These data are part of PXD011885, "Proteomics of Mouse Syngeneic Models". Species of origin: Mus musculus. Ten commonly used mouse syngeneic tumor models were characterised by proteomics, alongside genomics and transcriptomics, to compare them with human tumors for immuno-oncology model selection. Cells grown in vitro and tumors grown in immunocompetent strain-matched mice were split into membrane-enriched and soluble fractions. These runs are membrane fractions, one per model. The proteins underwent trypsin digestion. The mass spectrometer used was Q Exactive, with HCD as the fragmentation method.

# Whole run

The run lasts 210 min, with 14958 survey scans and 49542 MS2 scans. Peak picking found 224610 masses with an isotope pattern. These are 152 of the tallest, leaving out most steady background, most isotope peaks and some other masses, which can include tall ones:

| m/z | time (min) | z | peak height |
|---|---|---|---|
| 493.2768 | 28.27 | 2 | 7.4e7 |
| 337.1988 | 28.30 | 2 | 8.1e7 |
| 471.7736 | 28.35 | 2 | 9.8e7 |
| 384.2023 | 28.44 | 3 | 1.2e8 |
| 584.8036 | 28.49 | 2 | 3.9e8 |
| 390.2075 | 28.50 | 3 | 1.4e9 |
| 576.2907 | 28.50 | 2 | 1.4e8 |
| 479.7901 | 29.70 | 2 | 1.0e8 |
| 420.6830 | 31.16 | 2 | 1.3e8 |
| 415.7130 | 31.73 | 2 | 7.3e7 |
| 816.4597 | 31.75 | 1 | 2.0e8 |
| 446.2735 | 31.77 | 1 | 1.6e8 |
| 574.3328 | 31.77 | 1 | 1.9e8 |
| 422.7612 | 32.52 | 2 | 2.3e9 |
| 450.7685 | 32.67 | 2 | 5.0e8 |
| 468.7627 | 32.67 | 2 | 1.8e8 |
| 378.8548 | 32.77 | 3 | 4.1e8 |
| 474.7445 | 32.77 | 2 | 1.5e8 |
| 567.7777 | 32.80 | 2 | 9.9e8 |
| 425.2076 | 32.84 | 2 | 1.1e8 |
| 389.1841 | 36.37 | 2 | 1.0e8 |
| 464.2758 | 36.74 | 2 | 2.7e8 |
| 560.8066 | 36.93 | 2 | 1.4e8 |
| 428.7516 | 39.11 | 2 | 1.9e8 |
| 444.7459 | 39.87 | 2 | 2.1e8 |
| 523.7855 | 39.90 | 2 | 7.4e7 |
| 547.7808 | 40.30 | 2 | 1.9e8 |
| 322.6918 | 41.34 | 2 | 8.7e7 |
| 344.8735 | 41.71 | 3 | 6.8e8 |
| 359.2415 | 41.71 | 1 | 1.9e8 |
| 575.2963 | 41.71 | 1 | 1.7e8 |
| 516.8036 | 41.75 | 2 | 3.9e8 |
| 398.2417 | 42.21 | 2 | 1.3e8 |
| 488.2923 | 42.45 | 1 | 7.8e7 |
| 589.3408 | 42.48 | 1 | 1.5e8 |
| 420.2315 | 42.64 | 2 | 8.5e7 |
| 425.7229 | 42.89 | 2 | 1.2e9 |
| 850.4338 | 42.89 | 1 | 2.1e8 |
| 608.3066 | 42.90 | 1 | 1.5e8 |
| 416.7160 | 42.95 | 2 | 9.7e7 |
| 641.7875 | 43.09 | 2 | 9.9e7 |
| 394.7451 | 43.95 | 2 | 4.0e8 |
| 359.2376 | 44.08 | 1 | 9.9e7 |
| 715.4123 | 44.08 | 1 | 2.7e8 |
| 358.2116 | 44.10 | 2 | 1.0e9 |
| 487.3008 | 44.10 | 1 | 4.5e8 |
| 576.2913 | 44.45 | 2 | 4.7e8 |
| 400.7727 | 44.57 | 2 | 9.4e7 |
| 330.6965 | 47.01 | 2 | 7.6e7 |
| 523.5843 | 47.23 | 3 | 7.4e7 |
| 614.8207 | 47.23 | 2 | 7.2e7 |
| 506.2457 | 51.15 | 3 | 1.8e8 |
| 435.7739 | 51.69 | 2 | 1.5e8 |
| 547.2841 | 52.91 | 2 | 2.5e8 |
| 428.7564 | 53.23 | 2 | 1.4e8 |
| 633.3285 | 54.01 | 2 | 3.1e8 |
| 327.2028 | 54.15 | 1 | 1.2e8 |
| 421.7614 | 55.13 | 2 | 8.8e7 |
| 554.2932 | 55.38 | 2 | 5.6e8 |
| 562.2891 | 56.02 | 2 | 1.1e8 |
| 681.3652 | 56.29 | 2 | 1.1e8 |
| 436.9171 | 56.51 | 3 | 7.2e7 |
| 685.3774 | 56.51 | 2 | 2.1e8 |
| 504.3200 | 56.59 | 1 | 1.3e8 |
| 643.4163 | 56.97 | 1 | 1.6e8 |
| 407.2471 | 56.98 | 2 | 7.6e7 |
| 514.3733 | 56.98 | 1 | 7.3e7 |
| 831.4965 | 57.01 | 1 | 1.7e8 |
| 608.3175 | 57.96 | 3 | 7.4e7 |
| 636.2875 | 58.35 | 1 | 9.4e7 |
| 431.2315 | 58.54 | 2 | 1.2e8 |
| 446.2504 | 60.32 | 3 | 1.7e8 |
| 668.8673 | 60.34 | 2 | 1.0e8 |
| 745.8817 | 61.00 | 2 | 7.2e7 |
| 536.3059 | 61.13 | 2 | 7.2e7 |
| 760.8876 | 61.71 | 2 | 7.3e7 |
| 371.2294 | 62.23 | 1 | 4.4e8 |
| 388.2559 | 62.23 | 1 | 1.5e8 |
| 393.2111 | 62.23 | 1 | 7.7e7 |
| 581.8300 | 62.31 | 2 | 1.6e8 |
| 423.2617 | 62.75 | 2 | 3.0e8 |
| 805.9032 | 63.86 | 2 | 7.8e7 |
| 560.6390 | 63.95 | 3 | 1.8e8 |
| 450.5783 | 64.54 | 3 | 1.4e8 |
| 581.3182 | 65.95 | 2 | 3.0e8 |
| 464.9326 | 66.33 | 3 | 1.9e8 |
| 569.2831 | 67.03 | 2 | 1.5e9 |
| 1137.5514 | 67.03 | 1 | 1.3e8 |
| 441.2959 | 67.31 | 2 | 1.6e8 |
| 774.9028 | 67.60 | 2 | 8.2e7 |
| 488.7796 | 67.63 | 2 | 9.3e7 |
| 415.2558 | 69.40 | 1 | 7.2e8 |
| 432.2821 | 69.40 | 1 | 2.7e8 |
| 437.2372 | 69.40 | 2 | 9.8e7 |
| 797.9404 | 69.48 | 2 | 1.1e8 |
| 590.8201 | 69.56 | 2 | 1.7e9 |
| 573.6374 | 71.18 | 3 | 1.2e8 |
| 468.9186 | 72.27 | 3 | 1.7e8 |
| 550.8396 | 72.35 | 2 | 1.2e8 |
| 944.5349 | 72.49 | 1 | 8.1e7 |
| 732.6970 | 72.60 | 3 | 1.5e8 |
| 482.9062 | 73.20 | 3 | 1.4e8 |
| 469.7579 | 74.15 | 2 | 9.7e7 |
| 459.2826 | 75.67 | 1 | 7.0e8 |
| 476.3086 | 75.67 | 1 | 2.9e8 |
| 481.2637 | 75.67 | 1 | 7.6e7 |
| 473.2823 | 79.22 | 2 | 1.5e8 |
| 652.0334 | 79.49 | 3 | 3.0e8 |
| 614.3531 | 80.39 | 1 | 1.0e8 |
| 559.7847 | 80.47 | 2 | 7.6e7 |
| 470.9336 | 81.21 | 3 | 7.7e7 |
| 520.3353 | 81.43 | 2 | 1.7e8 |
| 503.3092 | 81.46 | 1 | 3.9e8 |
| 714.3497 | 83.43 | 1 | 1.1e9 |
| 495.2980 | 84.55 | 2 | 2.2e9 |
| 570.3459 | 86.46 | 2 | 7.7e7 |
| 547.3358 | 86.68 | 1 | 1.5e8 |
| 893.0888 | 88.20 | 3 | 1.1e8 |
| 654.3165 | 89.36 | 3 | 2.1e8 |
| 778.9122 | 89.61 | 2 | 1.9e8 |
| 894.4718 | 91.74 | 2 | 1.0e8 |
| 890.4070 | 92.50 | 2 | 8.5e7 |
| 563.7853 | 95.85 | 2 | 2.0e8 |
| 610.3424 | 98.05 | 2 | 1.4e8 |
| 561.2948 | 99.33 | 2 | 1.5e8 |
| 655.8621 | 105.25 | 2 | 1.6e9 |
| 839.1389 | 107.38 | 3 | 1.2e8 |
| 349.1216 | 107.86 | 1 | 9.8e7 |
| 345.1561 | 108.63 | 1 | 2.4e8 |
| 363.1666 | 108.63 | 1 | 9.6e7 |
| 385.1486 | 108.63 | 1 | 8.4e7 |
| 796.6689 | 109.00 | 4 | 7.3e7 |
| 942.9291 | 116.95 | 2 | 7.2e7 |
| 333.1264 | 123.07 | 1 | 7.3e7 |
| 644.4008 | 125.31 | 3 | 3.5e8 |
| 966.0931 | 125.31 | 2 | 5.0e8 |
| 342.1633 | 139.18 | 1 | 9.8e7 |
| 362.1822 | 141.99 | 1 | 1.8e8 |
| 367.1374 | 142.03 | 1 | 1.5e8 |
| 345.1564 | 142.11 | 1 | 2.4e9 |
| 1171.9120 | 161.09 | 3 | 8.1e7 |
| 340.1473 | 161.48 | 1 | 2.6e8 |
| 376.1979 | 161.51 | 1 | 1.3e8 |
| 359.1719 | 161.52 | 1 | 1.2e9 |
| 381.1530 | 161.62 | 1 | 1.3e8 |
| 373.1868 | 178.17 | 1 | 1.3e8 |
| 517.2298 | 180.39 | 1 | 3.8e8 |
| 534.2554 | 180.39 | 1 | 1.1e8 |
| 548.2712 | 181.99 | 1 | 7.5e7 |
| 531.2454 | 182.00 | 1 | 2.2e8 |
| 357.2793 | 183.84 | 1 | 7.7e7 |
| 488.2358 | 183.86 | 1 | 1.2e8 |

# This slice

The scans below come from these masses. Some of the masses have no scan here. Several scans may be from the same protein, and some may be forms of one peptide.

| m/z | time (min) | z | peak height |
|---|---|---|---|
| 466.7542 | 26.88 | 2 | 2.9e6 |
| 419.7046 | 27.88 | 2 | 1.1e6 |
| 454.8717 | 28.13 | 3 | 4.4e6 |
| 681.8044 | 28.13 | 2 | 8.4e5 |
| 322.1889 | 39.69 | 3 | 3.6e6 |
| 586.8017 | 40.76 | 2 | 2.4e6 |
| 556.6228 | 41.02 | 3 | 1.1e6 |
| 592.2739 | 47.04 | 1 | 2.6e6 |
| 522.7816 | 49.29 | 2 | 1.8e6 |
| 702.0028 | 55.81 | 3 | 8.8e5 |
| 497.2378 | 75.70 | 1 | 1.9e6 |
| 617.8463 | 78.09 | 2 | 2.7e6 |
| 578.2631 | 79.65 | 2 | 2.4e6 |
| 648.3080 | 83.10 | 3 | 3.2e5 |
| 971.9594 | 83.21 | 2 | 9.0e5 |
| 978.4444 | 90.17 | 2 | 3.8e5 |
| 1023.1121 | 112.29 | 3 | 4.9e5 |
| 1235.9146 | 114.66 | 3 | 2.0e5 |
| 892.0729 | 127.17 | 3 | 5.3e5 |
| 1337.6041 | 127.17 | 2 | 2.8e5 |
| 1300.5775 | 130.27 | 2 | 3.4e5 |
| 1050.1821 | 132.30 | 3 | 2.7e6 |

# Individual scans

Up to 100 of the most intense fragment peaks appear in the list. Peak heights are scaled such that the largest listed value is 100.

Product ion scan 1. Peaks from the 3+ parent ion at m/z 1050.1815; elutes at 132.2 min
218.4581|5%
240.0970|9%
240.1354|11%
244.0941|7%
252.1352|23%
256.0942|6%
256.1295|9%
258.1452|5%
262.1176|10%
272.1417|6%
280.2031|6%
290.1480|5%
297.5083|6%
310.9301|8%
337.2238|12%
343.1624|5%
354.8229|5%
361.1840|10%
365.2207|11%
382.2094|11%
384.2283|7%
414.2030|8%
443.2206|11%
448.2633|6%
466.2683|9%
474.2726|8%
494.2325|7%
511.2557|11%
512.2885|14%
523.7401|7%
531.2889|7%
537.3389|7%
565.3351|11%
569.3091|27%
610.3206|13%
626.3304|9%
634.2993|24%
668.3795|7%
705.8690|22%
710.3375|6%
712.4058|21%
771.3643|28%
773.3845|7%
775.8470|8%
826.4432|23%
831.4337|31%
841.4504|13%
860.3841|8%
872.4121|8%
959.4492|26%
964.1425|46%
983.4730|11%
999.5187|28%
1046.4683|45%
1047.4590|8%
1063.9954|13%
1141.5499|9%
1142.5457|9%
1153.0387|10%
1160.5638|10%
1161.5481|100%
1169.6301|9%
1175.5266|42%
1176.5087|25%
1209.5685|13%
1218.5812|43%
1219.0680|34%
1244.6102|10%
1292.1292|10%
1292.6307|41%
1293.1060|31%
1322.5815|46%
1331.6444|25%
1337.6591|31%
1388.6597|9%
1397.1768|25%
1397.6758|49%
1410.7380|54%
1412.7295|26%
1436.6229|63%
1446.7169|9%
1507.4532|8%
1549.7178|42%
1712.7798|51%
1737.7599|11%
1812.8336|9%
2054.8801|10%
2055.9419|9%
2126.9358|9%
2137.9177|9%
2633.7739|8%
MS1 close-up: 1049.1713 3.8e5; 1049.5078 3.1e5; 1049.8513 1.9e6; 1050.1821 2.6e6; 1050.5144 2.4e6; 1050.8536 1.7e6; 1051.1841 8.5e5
ID: VTGPPIFNPVANEVYLNFESSTHC(+57.02)LADR at M+1 [0.70] / VTGPPIFNPVAN(+0.98)EVYLNFESSTHC(+57.02)LADR [0.15] / anything else [0.15]
Source protein: Cation-independent mannose-6-phosphate receptor (Igf2r, Q07113)
Peak assignments under the best match: y2 = 290.1480, y3 = 361.1840, y4 = 474.2726, y5 = 634.2993, y6 = 771.3643, y7 = 872.4121, y8 = 959.4492, y9 = 1046.4683, y9 2+ = 523.7401, y10 = 1175.5266, y11 = 1322.5815, y12 = 1436.6229, y13 = 1549.7178, y14 = 1712.7798, y20 2+ = 1161.5481, y21 2+ = 1218.5812, y22 2+ = 1292.1292, y24 2+ = 1397.1768, y25 3+ = 964.1425, b3 = 258.1452, b6 = 565.3351, b7 = 712.4058, b8 = 826.4432, b24 2+ = 1337.6591, y2-H2O = 272.1417, y20-NH3 2+ = 1153.0387, y21-H2O 2+ = 1209.5685, y24-NH3 2+ = 1388.6597, b3-H2O = 240.1354, a6 = 537.3389, int(NE) = 244.0941, int(GPP) = 252.1352, int(TGP) = 256.1295, int(FN) = 262.1176, int(NEV) = 343.1624, int(GPPI) = 365.2207, int(NPVA) = 382.2094, int(VANE) = 414.2030, int(PVANE) = 511.2557, int(PPIFN) = 569.3091, int(PVANEV) = 610.3206, int(PIFNPV) = 668.3795, y22 2+ iso1 = 1292.6307, y24 2+ iso1 = 1397.6758

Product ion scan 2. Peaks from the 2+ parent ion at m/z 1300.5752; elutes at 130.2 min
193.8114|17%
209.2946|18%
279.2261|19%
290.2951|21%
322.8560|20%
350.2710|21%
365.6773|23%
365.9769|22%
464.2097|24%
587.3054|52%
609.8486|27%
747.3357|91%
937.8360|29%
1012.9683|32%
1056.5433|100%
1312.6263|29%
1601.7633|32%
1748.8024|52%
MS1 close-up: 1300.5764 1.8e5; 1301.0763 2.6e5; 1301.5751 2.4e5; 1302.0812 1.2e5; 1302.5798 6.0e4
ID: TNDC(+57.02)DFVFEWETPIVC(+57.02)PDEVK [0.90]
Source protein: Cation-independent mannose-6-phosphate receptor (Igf2r, Q07113)
Peak assignments: y5 = 587.3054, y6 = 747.3357, y9 = 1056.5433, y13 = 1601.7633

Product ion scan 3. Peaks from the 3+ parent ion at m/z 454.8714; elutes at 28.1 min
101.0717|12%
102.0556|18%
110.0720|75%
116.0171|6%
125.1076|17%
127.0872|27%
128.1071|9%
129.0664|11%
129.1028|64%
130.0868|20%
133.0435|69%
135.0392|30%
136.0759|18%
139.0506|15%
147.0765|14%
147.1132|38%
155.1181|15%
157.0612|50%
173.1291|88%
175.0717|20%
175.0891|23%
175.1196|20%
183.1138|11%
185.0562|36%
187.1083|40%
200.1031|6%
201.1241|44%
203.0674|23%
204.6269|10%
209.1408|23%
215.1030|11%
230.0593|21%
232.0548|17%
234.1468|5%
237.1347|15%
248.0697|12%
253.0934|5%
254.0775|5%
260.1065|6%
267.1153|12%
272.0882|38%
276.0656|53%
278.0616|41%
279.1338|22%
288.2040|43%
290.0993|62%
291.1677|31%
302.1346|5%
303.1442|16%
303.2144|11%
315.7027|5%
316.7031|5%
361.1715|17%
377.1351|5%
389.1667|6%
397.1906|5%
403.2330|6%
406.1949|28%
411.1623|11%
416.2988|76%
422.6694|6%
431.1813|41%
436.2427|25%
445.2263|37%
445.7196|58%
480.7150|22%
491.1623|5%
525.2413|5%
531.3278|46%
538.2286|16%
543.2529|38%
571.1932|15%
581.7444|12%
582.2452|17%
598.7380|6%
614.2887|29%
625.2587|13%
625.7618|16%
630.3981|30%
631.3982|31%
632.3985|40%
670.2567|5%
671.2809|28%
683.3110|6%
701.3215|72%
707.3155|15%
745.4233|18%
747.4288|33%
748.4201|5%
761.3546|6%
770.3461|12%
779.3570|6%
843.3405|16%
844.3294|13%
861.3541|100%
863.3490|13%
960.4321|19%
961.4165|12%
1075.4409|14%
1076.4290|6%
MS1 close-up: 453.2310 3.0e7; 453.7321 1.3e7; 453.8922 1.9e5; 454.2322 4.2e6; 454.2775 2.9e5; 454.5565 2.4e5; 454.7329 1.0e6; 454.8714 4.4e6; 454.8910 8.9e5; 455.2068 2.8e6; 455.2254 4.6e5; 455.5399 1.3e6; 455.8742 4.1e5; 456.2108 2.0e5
ID: LSSDVC(+57.02)SAHDGSK [0.99]
Source protein: Cation-independent mannose-6-phosphate receptor (Igf2r, Q07113)
Peak assignments: y1 = 147.1132, y2 = 234.1468, y3 = 291.1677, y4 = 406.1949, y5 = 543.2529, y6 = 614.2887, y7 = 701.3215, y8 = 861.3541, y8 2+ = 431.1813, y9 = 960.4321, y9 2+ = 480.7150, y10 = 1075.4409, y10 2+ = 538.2286, y11 2+ = 581.7444, y12 2+ = 625.2587, b2 = 201.1241, y1-H2O = 129.1028, y1-NH3 = 130.0868, y4-NH3 = 389.1667, y5-H2O = 525.2413, y7-H2O = 683.3110, y8-H2O = 843.3405, y8-NH3 = 844.3294, y8-NH3 2+ = 422.6694, b2-H2O = 183.1138, a2 = 173.1291, int(SSD-H2O) = 272.0882, int(SSD) = 290.0993, int(SDV) = 302.1346, int(SAHD) = 411.1623, imm H = 110.0720, imm C(cam) = 133.0435, y11 2+ iso1 = 582.2452, y12 2+ iso1 = 625.7618

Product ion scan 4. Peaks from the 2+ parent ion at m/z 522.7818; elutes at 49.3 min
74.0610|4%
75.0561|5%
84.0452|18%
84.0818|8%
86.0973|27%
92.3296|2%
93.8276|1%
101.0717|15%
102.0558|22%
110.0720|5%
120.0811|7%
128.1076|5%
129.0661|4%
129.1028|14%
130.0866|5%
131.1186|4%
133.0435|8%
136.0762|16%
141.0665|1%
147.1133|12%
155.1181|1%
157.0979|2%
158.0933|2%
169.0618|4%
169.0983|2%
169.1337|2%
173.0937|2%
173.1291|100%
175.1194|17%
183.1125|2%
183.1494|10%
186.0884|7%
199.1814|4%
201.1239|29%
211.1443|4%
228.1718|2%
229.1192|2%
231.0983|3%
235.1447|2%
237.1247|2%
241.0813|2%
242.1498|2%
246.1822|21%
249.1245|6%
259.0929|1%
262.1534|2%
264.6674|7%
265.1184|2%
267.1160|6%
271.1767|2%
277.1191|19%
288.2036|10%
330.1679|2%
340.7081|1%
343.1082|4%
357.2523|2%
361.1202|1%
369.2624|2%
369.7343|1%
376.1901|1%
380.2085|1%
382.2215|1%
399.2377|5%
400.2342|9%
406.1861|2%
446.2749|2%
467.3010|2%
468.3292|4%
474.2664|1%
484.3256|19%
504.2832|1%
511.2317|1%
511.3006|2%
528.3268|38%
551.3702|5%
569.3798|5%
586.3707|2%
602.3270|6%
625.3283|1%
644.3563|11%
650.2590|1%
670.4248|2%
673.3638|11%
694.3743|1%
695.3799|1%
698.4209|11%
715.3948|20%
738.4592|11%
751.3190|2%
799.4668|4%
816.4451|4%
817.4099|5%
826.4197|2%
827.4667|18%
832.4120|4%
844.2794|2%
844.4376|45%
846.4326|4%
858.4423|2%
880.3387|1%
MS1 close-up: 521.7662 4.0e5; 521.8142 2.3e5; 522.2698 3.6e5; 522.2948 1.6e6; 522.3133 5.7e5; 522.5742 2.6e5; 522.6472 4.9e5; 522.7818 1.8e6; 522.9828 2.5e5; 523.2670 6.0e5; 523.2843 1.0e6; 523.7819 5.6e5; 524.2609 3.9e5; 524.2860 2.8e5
ID: TVEAC(+57.02)PVIR [0.99]
Source protein: Cation-independent mannose-6-phosphate receptor (Igf2r, Q07113)
Peak assignments: y1 = 175.1194, y2 = 288.2036, y4 = 484.3256, y5 = 644.3563, y6 = 715.3948, y7 = 844.4376, b2 = 201.1239, b3 = 330.1679, y1-NH3 = 158.0933, y2-NH3 = 271.1767, y3-H2O = 369.2624, y4-NH3 = 467.3010, y7-H2O = 826.4197, b2-H2O = 183.1125, a1 = 74.0610, a2 = 173.1291, int(EAC(+57.02)-H2O) = 343.1082, int(EAC(+57.02)) = 361.1202, imm E-H2O = 84.0452, imm L/I = 86.0973, imm E = 102.0558, imm C(cam) = 133.0435

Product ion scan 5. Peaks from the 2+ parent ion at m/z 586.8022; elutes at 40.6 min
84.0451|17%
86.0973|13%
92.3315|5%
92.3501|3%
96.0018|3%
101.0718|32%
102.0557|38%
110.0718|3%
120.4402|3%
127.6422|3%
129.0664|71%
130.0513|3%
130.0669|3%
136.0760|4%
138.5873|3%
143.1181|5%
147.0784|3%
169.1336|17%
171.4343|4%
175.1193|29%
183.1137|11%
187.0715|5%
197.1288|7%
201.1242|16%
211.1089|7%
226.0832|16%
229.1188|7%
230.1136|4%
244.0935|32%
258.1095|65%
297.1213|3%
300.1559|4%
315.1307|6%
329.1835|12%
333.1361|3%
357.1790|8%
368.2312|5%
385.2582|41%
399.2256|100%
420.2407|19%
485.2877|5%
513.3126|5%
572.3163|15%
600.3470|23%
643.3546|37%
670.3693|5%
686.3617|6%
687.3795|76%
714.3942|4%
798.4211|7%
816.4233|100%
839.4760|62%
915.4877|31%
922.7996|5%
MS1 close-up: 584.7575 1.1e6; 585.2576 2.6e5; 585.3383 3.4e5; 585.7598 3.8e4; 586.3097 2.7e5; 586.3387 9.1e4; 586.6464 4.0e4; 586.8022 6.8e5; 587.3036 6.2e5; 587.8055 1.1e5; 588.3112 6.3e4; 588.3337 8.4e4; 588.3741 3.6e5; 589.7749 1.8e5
ID: GAEVESSQPLR [0.99]
Source protein: Cation-independent mannose-6-phosphate receptor (Igf2r, Q07113)
Peak assignments: y1 = 175.1193, y3 = 385.2582, y4 = 513.3126, y5 = 600.3470, y6 = 687.3795, y7 = 816.4233, y8 = 915.4877, b2 = 129.0664, b3 = 258.1095, b4 = 357.1790, y3-NH3 = 368.2312, y7-H2O = 798.4211, a2 = 101.0718, a3 = 230.1136, a4 = 329.1835, int(EV-CO) = 201.1242, int(EV-H2O) = 211.1089, int(EV) = 229.1188, int(AEV) = 300.1559, imm E-H2O = 84.0451, imm L/I = 86.0973, imm E = 102.0557

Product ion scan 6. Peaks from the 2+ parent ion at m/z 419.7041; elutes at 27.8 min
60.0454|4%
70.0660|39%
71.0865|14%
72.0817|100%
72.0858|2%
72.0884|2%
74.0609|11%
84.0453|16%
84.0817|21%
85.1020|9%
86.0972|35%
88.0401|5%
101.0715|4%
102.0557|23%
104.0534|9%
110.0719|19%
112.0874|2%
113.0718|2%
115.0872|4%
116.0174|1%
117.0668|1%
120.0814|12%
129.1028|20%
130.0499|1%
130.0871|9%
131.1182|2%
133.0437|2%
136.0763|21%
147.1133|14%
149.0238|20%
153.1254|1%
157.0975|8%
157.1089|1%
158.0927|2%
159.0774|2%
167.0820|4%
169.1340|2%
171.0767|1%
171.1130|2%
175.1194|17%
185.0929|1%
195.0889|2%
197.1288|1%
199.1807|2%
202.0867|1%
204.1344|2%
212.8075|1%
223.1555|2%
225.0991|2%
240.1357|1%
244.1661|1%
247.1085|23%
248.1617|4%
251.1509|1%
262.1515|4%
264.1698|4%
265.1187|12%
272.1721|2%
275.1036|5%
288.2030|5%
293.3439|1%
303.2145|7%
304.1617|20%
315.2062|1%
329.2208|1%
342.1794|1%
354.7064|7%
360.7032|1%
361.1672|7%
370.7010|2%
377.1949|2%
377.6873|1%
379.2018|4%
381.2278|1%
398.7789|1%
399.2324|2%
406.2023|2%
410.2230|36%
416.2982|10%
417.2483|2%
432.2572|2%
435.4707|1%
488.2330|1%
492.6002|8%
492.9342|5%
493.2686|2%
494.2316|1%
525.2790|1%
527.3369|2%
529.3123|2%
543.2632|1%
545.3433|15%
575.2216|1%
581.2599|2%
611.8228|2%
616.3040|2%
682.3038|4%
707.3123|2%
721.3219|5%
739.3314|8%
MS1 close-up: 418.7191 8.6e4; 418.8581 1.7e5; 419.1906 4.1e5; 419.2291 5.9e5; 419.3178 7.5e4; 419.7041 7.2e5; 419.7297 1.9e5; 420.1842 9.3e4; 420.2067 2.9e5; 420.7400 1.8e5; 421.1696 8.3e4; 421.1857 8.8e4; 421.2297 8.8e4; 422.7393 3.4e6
ID: VGTSDMTK [0.99]
Source protein: Cation-independent mannose-6-phosphate receptor (Igf2r, Q07113)
Peak assignments: y1 = 147.1133, y2 = 248.1617, y3 = 379.2018, y4 = 494.2316, y5 = 581.2599, y6 = 682.3038, y7 = 739.3314, b2 = 157.0975, y1-NH3 = 130.0871, y7-H2O = 721.3219, y7-H2O 2+ = 361.1672, b3-H2O = 240.1357, a2 = 129.1028, imm S = 60.0454, imm V = 72.0817, imm T = 74.0609, imm K-NH3 = 84.0817, imm D = 88.0401, imm M = 104.0534

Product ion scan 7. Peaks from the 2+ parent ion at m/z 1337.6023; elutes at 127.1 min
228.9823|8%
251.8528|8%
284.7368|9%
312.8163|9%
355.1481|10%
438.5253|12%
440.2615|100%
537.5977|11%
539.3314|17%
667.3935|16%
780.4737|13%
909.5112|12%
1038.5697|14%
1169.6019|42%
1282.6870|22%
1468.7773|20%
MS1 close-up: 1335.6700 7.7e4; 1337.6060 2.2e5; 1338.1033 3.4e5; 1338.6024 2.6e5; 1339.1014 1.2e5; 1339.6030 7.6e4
ID: EEETDENETEWLMEEIQVPAPR [0.90]
Source protein: Cation-independent mannose-6-phosphate receptor (Igf2r, Q07113)
Peak assignments: y4 = 440.2615, y5 = 539.3314, y6 = 667.3935, y7 = 780.4737, y8 = 909.5112, y9 = 1038.5697, y10 = 1169.6019, y11 = 1282.6870, y12 = 1468.7773

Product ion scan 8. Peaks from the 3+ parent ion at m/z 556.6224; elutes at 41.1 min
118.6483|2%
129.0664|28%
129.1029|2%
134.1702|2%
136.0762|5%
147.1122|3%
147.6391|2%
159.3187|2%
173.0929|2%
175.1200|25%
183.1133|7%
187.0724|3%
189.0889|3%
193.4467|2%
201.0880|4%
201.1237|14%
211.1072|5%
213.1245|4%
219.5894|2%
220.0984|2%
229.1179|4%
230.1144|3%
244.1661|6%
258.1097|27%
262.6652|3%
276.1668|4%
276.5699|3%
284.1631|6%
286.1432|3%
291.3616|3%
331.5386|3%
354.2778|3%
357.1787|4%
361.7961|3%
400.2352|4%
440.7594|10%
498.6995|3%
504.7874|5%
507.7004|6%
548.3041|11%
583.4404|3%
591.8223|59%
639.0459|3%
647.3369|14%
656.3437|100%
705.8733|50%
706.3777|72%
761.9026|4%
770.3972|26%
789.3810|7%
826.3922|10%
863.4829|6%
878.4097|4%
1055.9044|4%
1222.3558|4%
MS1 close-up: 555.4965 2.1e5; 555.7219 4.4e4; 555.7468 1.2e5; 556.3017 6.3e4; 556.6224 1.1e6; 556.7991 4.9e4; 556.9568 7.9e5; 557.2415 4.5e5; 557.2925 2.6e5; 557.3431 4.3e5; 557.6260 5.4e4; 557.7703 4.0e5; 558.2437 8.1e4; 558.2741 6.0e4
Relative to scan 5, this peptide measures about 495.26 Da heavier. The peaks in common include that scan's b2, b3, b4 and y1.
ID: GAEVESSQPLRNPQR [0.99]
Source protein: Cation-independent mannose-6-phosphate receptor (Igf2r, Q07113)
Peak assignments: y1 = 175.1200, y3 = 400.2352, y7 2+ = 440.7594, y8 2+ = 504.7874, y9 2+ = 548.3041, y10 2+ = 591.8223, y11 2+ = 656.3437, y12 2+ = 705.8733, y13 2+ = 770.3972, b2 = 129.0664, b3 = 258.1097, b4 = 357.1787, y7-NH3 = 863.4829, y11-H2O 2+ = 647.3369, a3 = 230.1144, int(AE-CO) = 173.0929, int(AE) = 201.0880, int(EV-CO) = 201.1237, int(EV-H2O) = 211.1072, int(EV) = 229.1179, y12 2+ iso1 = 706.3777

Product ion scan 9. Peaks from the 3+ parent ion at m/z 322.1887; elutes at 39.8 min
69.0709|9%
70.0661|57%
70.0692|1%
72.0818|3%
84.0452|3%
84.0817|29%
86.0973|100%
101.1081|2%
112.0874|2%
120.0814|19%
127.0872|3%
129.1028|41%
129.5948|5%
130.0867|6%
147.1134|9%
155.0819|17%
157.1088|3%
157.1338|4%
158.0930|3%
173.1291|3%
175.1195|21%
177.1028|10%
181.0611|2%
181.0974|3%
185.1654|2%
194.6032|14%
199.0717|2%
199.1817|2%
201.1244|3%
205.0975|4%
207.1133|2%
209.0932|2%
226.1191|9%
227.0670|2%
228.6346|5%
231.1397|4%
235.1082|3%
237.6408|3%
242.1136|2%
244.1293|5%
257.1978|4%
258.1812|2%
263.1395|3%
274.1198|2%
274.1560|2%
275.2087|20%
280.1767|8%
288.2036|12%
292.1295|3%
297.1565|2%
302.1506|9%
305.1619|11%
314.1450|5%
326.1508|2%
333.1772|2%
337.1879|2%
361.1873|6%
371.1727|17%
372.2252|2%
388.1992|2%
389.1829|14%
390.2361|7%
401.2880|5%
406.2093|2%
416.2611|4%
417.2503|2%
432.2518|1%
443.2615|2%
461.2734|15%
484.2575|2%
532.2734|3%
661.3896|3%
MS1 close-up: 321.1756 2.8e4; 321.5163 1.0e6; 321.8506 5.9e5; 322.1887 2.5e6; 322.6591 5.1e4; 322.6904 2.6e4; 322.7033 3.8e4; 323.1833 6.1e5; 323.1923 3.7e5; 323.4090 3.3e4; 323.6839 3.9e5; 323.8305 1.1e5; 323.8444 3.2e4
ID: none found

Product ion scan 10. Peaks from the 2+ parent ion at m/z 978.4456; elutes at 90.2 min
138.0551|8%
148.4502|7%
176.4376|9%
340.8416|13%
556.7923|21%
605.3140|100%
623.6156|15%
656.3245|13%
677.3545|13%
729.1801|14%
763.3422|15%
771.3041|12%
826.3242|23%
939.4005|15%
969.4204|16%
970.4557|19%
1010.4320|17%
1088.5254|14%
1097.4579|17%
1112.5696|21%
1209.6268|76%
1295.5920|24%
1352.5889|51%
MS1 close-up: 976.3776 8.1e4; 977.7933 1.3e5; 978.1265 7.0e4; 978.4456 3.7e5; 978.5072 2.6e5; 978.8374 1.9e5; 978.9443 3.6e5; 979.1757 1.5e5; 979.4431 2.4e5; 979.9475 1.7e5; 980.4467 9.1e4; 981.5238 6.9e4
ID: VGISSC(+57.02)GPTSAIC(+57.02)MC(+57.02)DLK [0.90]
Source protein: Cation-independent mannose-6-phosphate receptor (Igf2r, Q07113)
Peak assignments: y6 = 826.3242, y7 = 939.4005, y8 = 1010.4320, y9 = 1097.4579, y11 = 1295.5920, y12 = 1352.5889, prec-H2O 2+ = 969.4204

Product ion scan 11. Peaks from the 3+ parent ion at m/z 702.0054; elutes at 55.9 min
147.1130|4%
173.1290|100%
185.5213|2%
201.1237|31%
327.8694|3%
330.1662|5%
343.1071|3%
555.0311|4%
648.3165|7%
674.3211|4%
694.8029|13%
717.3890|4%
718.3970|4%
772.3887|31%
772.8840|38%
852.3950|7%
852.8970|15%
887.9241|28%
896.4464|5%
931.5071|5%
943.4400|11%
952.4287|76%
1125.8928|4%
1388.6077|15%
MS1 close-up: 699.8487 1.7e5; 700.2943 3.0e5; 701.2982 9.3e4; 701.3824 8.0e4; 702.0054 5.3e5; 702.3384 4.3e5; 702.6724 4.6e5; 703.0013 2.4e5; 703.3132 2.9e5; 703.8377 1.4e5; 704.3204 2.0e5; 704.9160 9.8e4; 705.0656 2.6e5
ID: TVEAC(+57.02)PVIREEGDNC(+57.02)QVK [0.90]
Source protein: Cation-independent mannose-6-phosphate receptor (Igf2r, Q07113)
Peak assignments: y1 = 147.1130, y5 = 648.3165, y11 2+ = 674.3211, y13 2+ = 772.3887, y14 2+ = 852.3950, y15 2+ = 887.9241, y16 2+ = 952.4287, b2 = 201.1237, b3 = 330.1662, y16-H2O 2+ = 943.4400, a2 = 173.1290, y13 2+ iso1 = 772.8840

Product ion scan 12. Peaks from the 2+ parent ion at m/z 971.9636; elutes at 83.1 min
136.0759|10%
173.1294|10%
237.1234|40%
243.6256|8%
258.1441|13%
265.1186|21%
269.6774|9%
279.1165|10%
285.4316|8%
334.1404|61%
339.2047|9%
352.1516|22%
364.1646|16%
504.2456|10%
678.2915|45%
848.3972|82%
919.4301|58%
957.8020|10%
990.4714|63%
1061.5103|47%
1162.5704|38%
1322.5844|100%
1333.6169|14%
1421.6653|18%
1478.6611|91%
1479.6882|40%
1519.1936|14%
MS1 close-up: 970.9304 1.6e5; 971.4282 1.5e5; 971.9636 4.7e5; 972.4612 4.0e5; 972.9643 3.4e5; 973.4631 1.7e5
ID: TYSIGVC(+57.02)TAAAGLGQEGC(+57.02)K [0.99]
Source protein: Cation-independent mannose-6-phosphate receptor (Igf2r, Q07113)
Peak assignments: y3 = 364.1646, y6 = 678.2915, y8 = 848.3972, y9 = 919.4301, y10 = 990.4714, y11 = 1061.5103, y12 = 1162.5704, y13 = 1322.5844, y14 = 1421.6653, y15 = 1478.6611, b2 = 265.1186, b3 = 352.1516, b3-H2O = 334.1404, b5-H2O = 504.2456, a2 = 237.1234, int(SIG) = 258.1441, imm Y = 136.0759

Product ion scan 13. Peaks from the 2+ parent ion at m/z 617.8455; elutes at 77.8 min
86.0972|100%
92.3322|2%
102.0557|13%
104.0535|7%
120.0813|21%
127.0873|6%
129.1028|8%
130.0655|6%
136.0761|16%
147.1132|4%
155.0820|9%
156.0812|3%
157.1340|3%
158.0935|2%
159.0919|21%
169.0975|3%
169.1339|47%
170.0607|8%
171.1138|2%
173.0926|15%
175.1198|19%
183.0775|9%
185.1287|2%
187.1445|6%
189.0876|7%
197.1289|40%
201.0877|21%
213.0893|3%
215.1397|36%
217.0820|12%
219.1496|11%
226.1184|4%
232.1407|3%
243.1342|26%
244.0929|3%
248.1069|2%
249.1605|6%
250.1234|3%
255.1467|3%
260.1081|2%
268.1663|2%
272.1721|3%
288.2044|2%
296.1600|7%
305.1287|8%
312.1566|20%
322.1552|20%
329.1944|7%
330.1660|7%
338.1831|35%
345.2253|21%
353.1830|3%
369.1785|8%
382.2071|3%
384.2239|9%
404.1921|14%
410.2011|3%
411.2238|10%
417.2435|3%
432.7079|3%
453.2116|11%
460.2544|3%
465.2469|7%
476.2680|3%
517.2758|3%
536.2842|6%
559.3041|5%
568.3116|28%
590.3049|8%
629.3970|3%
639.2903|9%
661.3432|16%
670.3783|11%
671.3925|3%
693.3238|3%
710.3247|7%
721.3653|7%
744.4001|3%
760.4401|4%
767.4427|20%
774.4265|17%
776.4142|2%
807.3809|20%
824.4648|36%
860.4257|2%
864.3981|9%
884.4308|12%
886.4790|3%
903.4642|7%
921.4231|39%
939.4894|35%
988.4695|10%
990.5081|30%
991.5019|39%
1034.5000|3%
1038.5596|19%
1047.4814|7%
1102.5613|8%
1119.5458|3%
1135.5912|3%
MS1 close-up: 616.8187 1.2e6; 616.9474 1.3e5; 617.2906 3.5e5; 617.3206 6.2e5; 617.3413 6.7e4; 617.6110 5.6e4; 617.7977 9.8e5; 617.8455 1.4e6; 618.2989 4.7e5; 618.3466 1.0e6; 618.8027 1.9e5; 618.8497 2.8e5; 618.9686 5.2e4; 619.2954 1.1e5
ID: VPVDGPPIDIGR [0.99]
Source protein: Cation-independent mannose-6-phosphate receptor (Igf2r, Q07113)
Peak assignments: y1 = 175.1198, y2 = 232.1407, y3 = 345.2253, y4 = 460.2544, y7 = 767.4427, y7 2+ = 384.2239, y8 = 824.4648, y9 = 939.4894, y10 = 1038.5596, y11 2+ = 568.3116, b2 = 197.1289, b4 = 411.2238, y1-NH3 = 158.0935, y11-H2O 2+ = 559.3041, a2 = 169.1339, int(PVD) = 312.1566, int(PVDG) = 369.1785, imm L/I = 86.0972
Further peaks fit a co-eluting peptide: LESELANFGPR [z=2] - b2 = 243.1342, y2 = 272.1721, y3 = 329.1944, b3 = 330.1660, y5 = 590.3049, y6 = 661.3432, y7 = 774.4265, y8 = 903.4642, y9 = 990.5081, y10 = 1119.5458

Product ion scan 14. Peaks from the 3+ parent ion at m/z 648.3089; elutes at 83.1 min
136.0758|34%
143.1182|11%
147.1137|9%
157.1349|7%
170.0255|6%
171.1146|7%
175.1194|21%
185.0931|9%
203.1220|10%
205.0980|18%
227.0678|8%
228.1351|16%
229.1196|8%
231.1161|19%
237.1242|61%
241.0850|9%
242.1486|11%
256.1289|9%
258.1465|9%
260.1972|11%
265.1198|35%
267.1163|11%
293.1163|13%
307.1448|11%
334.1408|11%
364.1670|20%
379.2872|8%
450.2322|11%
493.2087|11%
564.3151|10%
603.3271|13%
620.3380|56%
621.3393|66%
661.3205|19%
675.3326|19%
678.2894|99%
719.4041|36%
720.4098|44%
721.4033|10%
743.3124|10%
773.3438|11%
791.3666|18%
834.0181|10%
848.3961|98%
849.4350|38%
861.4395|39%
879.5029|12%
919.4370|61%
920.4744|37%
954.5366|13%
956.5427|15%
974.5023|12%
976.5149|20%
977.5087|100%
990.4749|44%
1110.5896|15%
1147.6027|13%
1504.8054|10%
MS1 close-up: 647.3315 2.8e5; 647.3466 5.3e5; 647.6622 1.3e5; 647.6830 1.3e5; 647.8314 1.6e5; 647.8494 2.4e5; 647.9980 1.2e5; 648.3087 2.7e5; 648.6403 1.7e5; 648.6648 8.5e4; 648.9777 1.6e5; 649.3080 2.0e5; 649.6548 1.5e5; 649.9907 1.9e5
Same neutral mass as scan 12, in a different charge state and at about the same time. The peaks in common include scan 12's b2, y3, y6, y8, y9 and y10.
ID: TYSIGVC(+57.02)TAAAGLGQEGC(+57.02)K [0.99]
Source protein: Cation-independent mannose-6-phosphate receptor (Igf2r, Q07113)
Peak assignments: y1 = 147.1137, y2 = 307.1448, y3 = 364.1670, y4 = 493.2087, y6 = 678.2894, y7 = 791.3666, y8 = 848.3961, y9 = 919.4370, y10 = 990.4749, b2 = 265.1198, b3-H2O = 334.1408, a2 = 237.1242, int(GLG) = 228.1351, int(SIG) = 258.1465, imm Y = 136.0758
Further peaks fit a co-eluting peptide: FGLGAEVGISTSR [z=2] - y1 = 175.1194, b2 = 205.0980, y4 = 450.2322, y6 = 620.3380, y7 = 719.4041, y10 = 976.5149

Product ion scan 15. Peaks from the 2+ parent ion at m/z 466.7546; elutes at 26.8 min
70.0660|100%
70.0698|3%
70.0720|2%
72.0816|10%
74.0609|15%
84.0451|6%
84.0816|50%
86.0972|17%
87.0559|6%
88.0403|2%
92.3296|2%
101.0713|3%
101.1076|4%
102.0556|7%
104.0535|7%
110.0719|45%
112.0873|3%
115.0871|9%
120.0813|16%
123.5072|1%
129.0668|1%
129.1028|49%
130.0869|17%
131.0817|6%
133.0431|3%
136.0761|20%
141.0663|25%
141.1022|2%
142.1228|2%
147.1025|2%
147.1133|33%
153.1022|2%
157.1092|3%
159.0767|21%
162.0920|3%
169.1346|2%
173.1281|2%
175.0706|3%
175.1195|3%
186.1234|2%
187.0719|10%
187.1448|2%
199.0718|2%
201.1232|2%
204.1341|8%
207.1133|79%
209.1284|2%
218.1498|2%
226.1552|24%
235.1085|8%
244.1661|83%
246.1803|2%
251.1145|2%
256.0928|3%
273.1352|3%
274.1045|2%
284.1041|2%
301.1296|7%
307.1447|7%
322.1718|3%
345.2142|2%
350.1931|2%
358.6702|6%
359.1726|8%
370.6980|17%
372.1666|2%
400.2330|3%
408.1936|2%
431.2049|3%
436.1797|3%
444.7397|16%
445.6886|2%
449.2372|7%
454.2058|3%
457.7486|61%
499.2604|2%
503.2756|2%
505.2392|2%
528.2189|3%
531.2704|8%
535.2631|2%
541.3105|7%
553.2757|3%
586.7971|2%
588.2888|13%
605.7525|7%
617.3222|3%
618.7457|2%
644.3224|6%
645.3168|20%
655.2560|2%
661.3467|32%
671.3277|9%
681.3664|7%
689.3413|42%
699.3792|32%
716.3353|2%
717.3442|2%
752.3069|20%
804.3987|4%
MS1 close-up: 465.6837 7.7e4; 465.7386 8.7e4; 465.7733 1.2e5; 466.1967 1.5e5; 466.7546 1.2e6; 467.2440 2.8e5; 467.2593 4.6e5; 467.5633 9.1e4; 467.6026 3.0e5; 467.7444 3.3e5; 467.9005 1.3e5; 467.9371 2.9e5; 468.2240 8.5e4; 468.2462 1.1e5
ID: RGVSMGTPK [0.99]
Source protein: Cation-independent mannose-6-phosphate receptor (Igf2r, Q07113)
Peak assignments: y1 = 147.1133, y2 = 244.1661, y3 = 345.2142, b4 = 400.2330, b5 = 531.2704, b6 = 588.2888, b7 = 689.3413, y1-H2O = 129.1028, y1-NH3 = 130.0869, y2-H2O = 226.1552, b7-H2O = 671.3277, a5 = 503.2756, a7 = 661.3467, prec-H2O 2+ = 457.7486, imm P = 70.0660, imm V = 72.0816, imm T = 74.0609, imm K-NH3 = 84.0816, imm K = 101.1076, imm M = 104.0535, imm R-NH3 = 112.0873

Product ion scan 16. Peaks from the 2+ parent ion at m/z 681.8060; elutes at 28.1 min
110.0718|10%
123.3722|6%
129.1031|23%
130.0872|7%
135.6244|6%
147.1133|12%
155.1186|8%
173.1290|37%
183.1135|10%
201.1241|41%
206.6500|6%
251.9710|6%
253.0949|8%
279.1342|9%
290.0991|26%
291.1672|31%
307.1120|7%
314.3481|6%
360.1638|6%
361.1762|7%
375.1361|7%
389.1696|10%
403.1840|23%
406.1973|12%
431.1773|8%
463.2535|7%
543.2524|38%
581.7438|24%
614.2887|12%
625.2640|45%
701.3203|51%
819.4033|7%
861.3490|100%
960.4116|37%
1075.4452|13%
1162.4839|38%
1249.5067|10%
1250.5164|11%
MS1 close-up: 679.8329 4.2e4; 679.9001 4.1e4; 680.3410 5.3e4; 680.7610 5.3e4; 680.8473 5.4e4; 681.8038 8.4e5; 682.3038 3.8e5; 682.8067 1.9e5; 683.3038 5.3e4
The same neutral mass as scan 3, at another charge and at about the same time. Recurring here: that scan's y6, y7, y8, y8 2+, y9, y10, y11 2+ and y12 2+.
ID: LSSDVC(+57.02)SAHDGSK [0.99]
Source protein: Cation-independent mannose-6-phosphate receptor (Igf2r, Q07113)
Peak assignments: y1 = 147.1133, y3 = 291.1672, y4 = 406.1973, y5 = 543.2524, y6 = 614.2887, y7 = 701.3203, y8 = 861.3490, y8 2+ = 431.1773, y9 = 960.4116, y10 = 1075.4452, y11 = 1162.4839, y11 2+ = 581.7438, y12 = 1249.5067, y12 2+ = 625.2640, b2 = 201.1241, b4 = 403.1840, y1-H2O = 129.1031, y1-NH3 = 130.0872, y4-NH3 = 389.1696, b2-H2O = 183.1135, a2 = 173.1290, int(HD) = 253.0949, int(SSD) = 290.0991, int(DVC(+57.02)) = 375.1361, imm H = 110.0718, y12 iso1 = 1250.5164

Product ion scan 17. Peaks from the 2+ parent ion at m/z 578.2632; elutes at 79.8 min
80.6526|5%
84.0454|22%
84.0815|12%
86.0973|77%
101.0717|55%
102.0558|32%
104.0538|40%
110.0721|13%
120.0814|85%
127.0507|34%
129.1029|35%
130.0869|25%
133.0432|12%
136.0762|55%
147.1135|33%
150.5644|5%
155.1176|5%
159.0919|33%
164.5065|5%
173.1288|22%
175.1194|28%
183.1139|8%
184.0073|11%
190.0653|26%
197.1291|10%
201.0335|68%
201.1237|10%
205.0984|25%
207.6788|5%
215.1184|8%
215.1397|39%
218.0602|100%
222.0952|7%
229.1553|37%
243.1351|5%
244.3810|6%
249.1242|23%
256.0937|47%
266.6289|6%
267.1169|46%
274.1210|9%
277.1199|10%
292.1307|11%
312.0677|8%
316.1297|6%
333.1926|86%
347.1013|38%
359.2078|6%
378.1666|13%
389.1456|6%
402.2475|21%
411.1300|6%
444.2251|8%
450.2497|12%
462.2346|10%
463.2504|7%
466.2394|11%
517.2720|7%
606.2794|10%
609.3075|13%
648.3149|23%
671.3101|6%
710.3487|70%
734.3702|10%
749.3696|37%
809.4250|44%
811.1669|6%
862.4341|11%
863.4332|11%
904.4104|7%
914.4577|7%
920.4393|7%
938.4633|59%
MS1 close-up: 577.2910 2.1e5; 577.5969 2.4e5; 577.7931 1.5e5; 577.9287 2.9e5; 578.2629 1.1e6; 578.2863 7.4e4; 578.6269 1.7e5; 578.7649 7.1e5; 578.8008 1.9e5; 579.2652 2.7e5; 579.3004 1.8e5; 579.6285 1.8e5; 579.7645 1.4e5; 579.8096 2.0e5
ID: GC(+57.02)EVTFEWK [0.99]
Source protein: Cation-independent mannose-6-phosphate receptor (Igf2r, Q07113)
Peak assignments: y1 = 147.1135, y2 = 333.1926, y3 = 462.2346, y4 = 609.3075, y5 = 710.3487, y6 = 809.4250, y7 = 938.4633, b2 = 218.0602, b3 = 347.1013, y1-H2O = 129.1029, y1-NH3 = 130.0869, y3-H2O = 444.2251, y7-H2O = 920.4393, a2 = 190.0653, int(TFE) = 378.1666, imm E-H2O = 84.0454, imm K-NH3 = 84.0815, imm E = 102.0558, imm F = 120.0814, imm C(cam) = 133.0432, imm W = 159.0919

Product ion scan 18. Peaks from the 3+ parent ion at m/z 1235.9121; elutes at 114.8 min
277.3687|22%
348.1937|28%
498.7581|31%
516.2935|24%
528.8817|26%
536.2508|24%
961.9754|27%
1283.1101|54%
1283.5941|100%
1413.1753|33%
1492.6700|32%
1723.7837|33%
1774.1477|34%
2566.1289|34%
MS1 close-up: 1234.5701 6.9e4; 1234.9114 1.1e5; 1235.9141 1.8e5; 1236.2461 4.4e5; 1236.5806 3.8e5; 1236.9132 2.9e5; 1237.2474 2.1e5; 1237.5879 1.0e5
ID: TFVFNIC(+57.02)GAMPAC(+57.02)GTVAGKPAYGC(+57.02)EAETQIEDIK [0.60] / anything else [0.40]
Source protein: Cation-independent mannose-6-phosphate receptor (Igf2r, Q07113), if the peptide is right
Peak assignments: y15 = 1723.7837, y24 2+ = 1283.1101, y28 2+ = 1492.6700, b3 = 348.1937

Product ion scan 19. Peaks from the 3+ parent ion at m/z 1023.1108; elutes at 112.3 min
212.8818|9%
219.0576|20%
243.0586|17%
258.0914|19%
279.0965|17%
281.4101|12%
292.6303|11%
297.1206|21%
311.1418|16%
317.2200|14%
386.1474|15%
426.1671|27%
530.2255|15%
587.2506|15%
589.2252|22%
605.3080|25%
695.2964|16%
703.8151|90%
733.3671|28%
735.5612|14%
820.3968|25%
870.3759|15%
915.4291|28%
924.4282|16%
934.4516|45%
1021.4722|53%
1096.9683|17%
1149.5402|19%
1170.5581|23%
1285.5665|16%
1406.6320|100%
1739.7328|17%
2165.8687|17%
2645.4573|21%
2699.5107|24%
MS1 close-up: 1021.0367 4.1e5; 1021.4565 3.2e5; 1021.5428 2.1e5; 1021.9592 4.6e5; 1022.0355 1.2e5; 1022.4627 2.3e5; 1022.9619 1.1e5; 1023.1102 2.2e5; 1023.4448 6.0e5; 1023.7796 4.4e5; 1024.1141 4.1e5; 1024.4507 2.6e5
ID: YDFYINVC(+57.02)GPVSMDPC(+57.02)QSNSGAC(+57.02)QVAK [0.99]
Source protein: Cation-independent mannose-6-phosphate receptor (Igf2r, Q07113)
Peak assignments: y3 = 317.2200, y5 = 605.3080, y7 = 733.3671, y8 = 820.3968, y9 = 934.4516, y10 = 1021.4722, y11 = 1149.5402, y13 = 1406.6320, y13 2+ = 703.8151, y16 = 1739.7328, y16 2+ = 870.3759, b2 = 279.0965, b3 = 426.1671, b4 = 589.2252, b7 = 915.4291, y13-NH3 2+ = 695.2964, int(PC(+57.02)) = 258.0914, int(FY) = 311.1418

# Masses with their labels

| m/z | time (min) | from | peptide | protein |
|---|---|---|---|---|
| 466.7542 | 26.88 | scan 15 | RGVSMGTPK | Igf2r |
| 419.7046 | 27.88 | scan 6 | VGTSDMTK | Igf2r |
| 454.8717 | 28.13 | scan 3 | LSSDVC(+57.02)SAHDGSK | Igf2r |
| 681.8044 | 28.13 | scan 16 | LSSDVC(+57.02)SAHDGSK | Igf2r |
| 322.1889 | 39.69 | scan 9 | no label | - |
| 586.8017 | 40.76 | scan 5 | GAEVESSQPLR | Igf2r |
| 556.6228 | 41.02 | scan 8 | GAEVESSQPLRNPQR | Igf2r |
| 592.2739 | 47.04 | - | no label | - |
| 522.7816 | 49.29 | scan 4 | TVEAC(+57.02)PVIR | Igf2r |
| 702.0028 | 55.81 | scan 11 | TVEAC(+57.02)PVIREEGDNC(+57.02)QVK | Igf2r |
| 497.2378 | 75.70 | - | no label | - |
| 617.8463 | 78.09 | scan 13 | VPVDGPPIDIGR | Igf2r |
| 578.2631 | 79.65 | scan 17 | GC(+57.02)EVTFEWK | Igf2r |
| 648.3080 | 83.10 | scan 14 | TYSIGVC(+57.02)TAAAGLGQEGC(+57.02)K | Igf2r |
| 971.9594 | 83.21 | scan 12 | TYSIGVC(+57.02)TAAAGLGQEGC(+57.02)K | Igf2r |
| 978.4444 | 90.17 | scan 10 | VGISSC(+57.02)GPTSAIC(+57.02)MC(+57.02)DLK | Igf2r |
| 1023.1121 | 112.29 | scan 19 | YDFYINVC(+57.02)GPVSMDPC(+57.02)QSNSGAC(+57.02)QVAK | Igf2r |
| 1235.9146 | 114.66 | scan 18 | TFVFNIC(+57.02)GAMPAC(+57.02)GTVAGKPAYGC(+57.02)EAETQIEDIK (uncertain) | Igf2r, if the peptide is right |
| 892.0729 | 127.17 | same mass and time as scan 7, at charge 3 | EEETDENETEWLMEEIQVPAPR | Igf2r |
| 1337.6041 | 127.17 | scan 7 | EEETDENETEWLMEEIQVPAPR | Igf2r |
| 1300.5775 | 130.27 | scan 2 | TNDC(+57.02)DFVFEWETPIVC(+57.02)PDEVK | Igf2r |
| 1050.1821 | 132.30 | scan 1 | VTGPPIFNPVANEVYLNFESSTHC(+57.02)LADR at M+1 (uncertain) | Igf2r |

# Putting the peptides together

- Scans 1, 2, 3, 4, 5, 6, 7, 8, 10, 11, 12, 13, 14, 15, 16, 17 and 19: 15 peptides of Cation-independent mannose-6-phosphate receptor (Igf2r, Q07113). These scans cover residues 67-84, 651-677, 1206-1223, 1258-1270, 1708-1747, 1761-1769, 1773-1793, 1826-1844, 1967-1975, 2200-2207, 2349-2370 and 2418-2432 of its 2483 residues. Scan 18 may belong here too.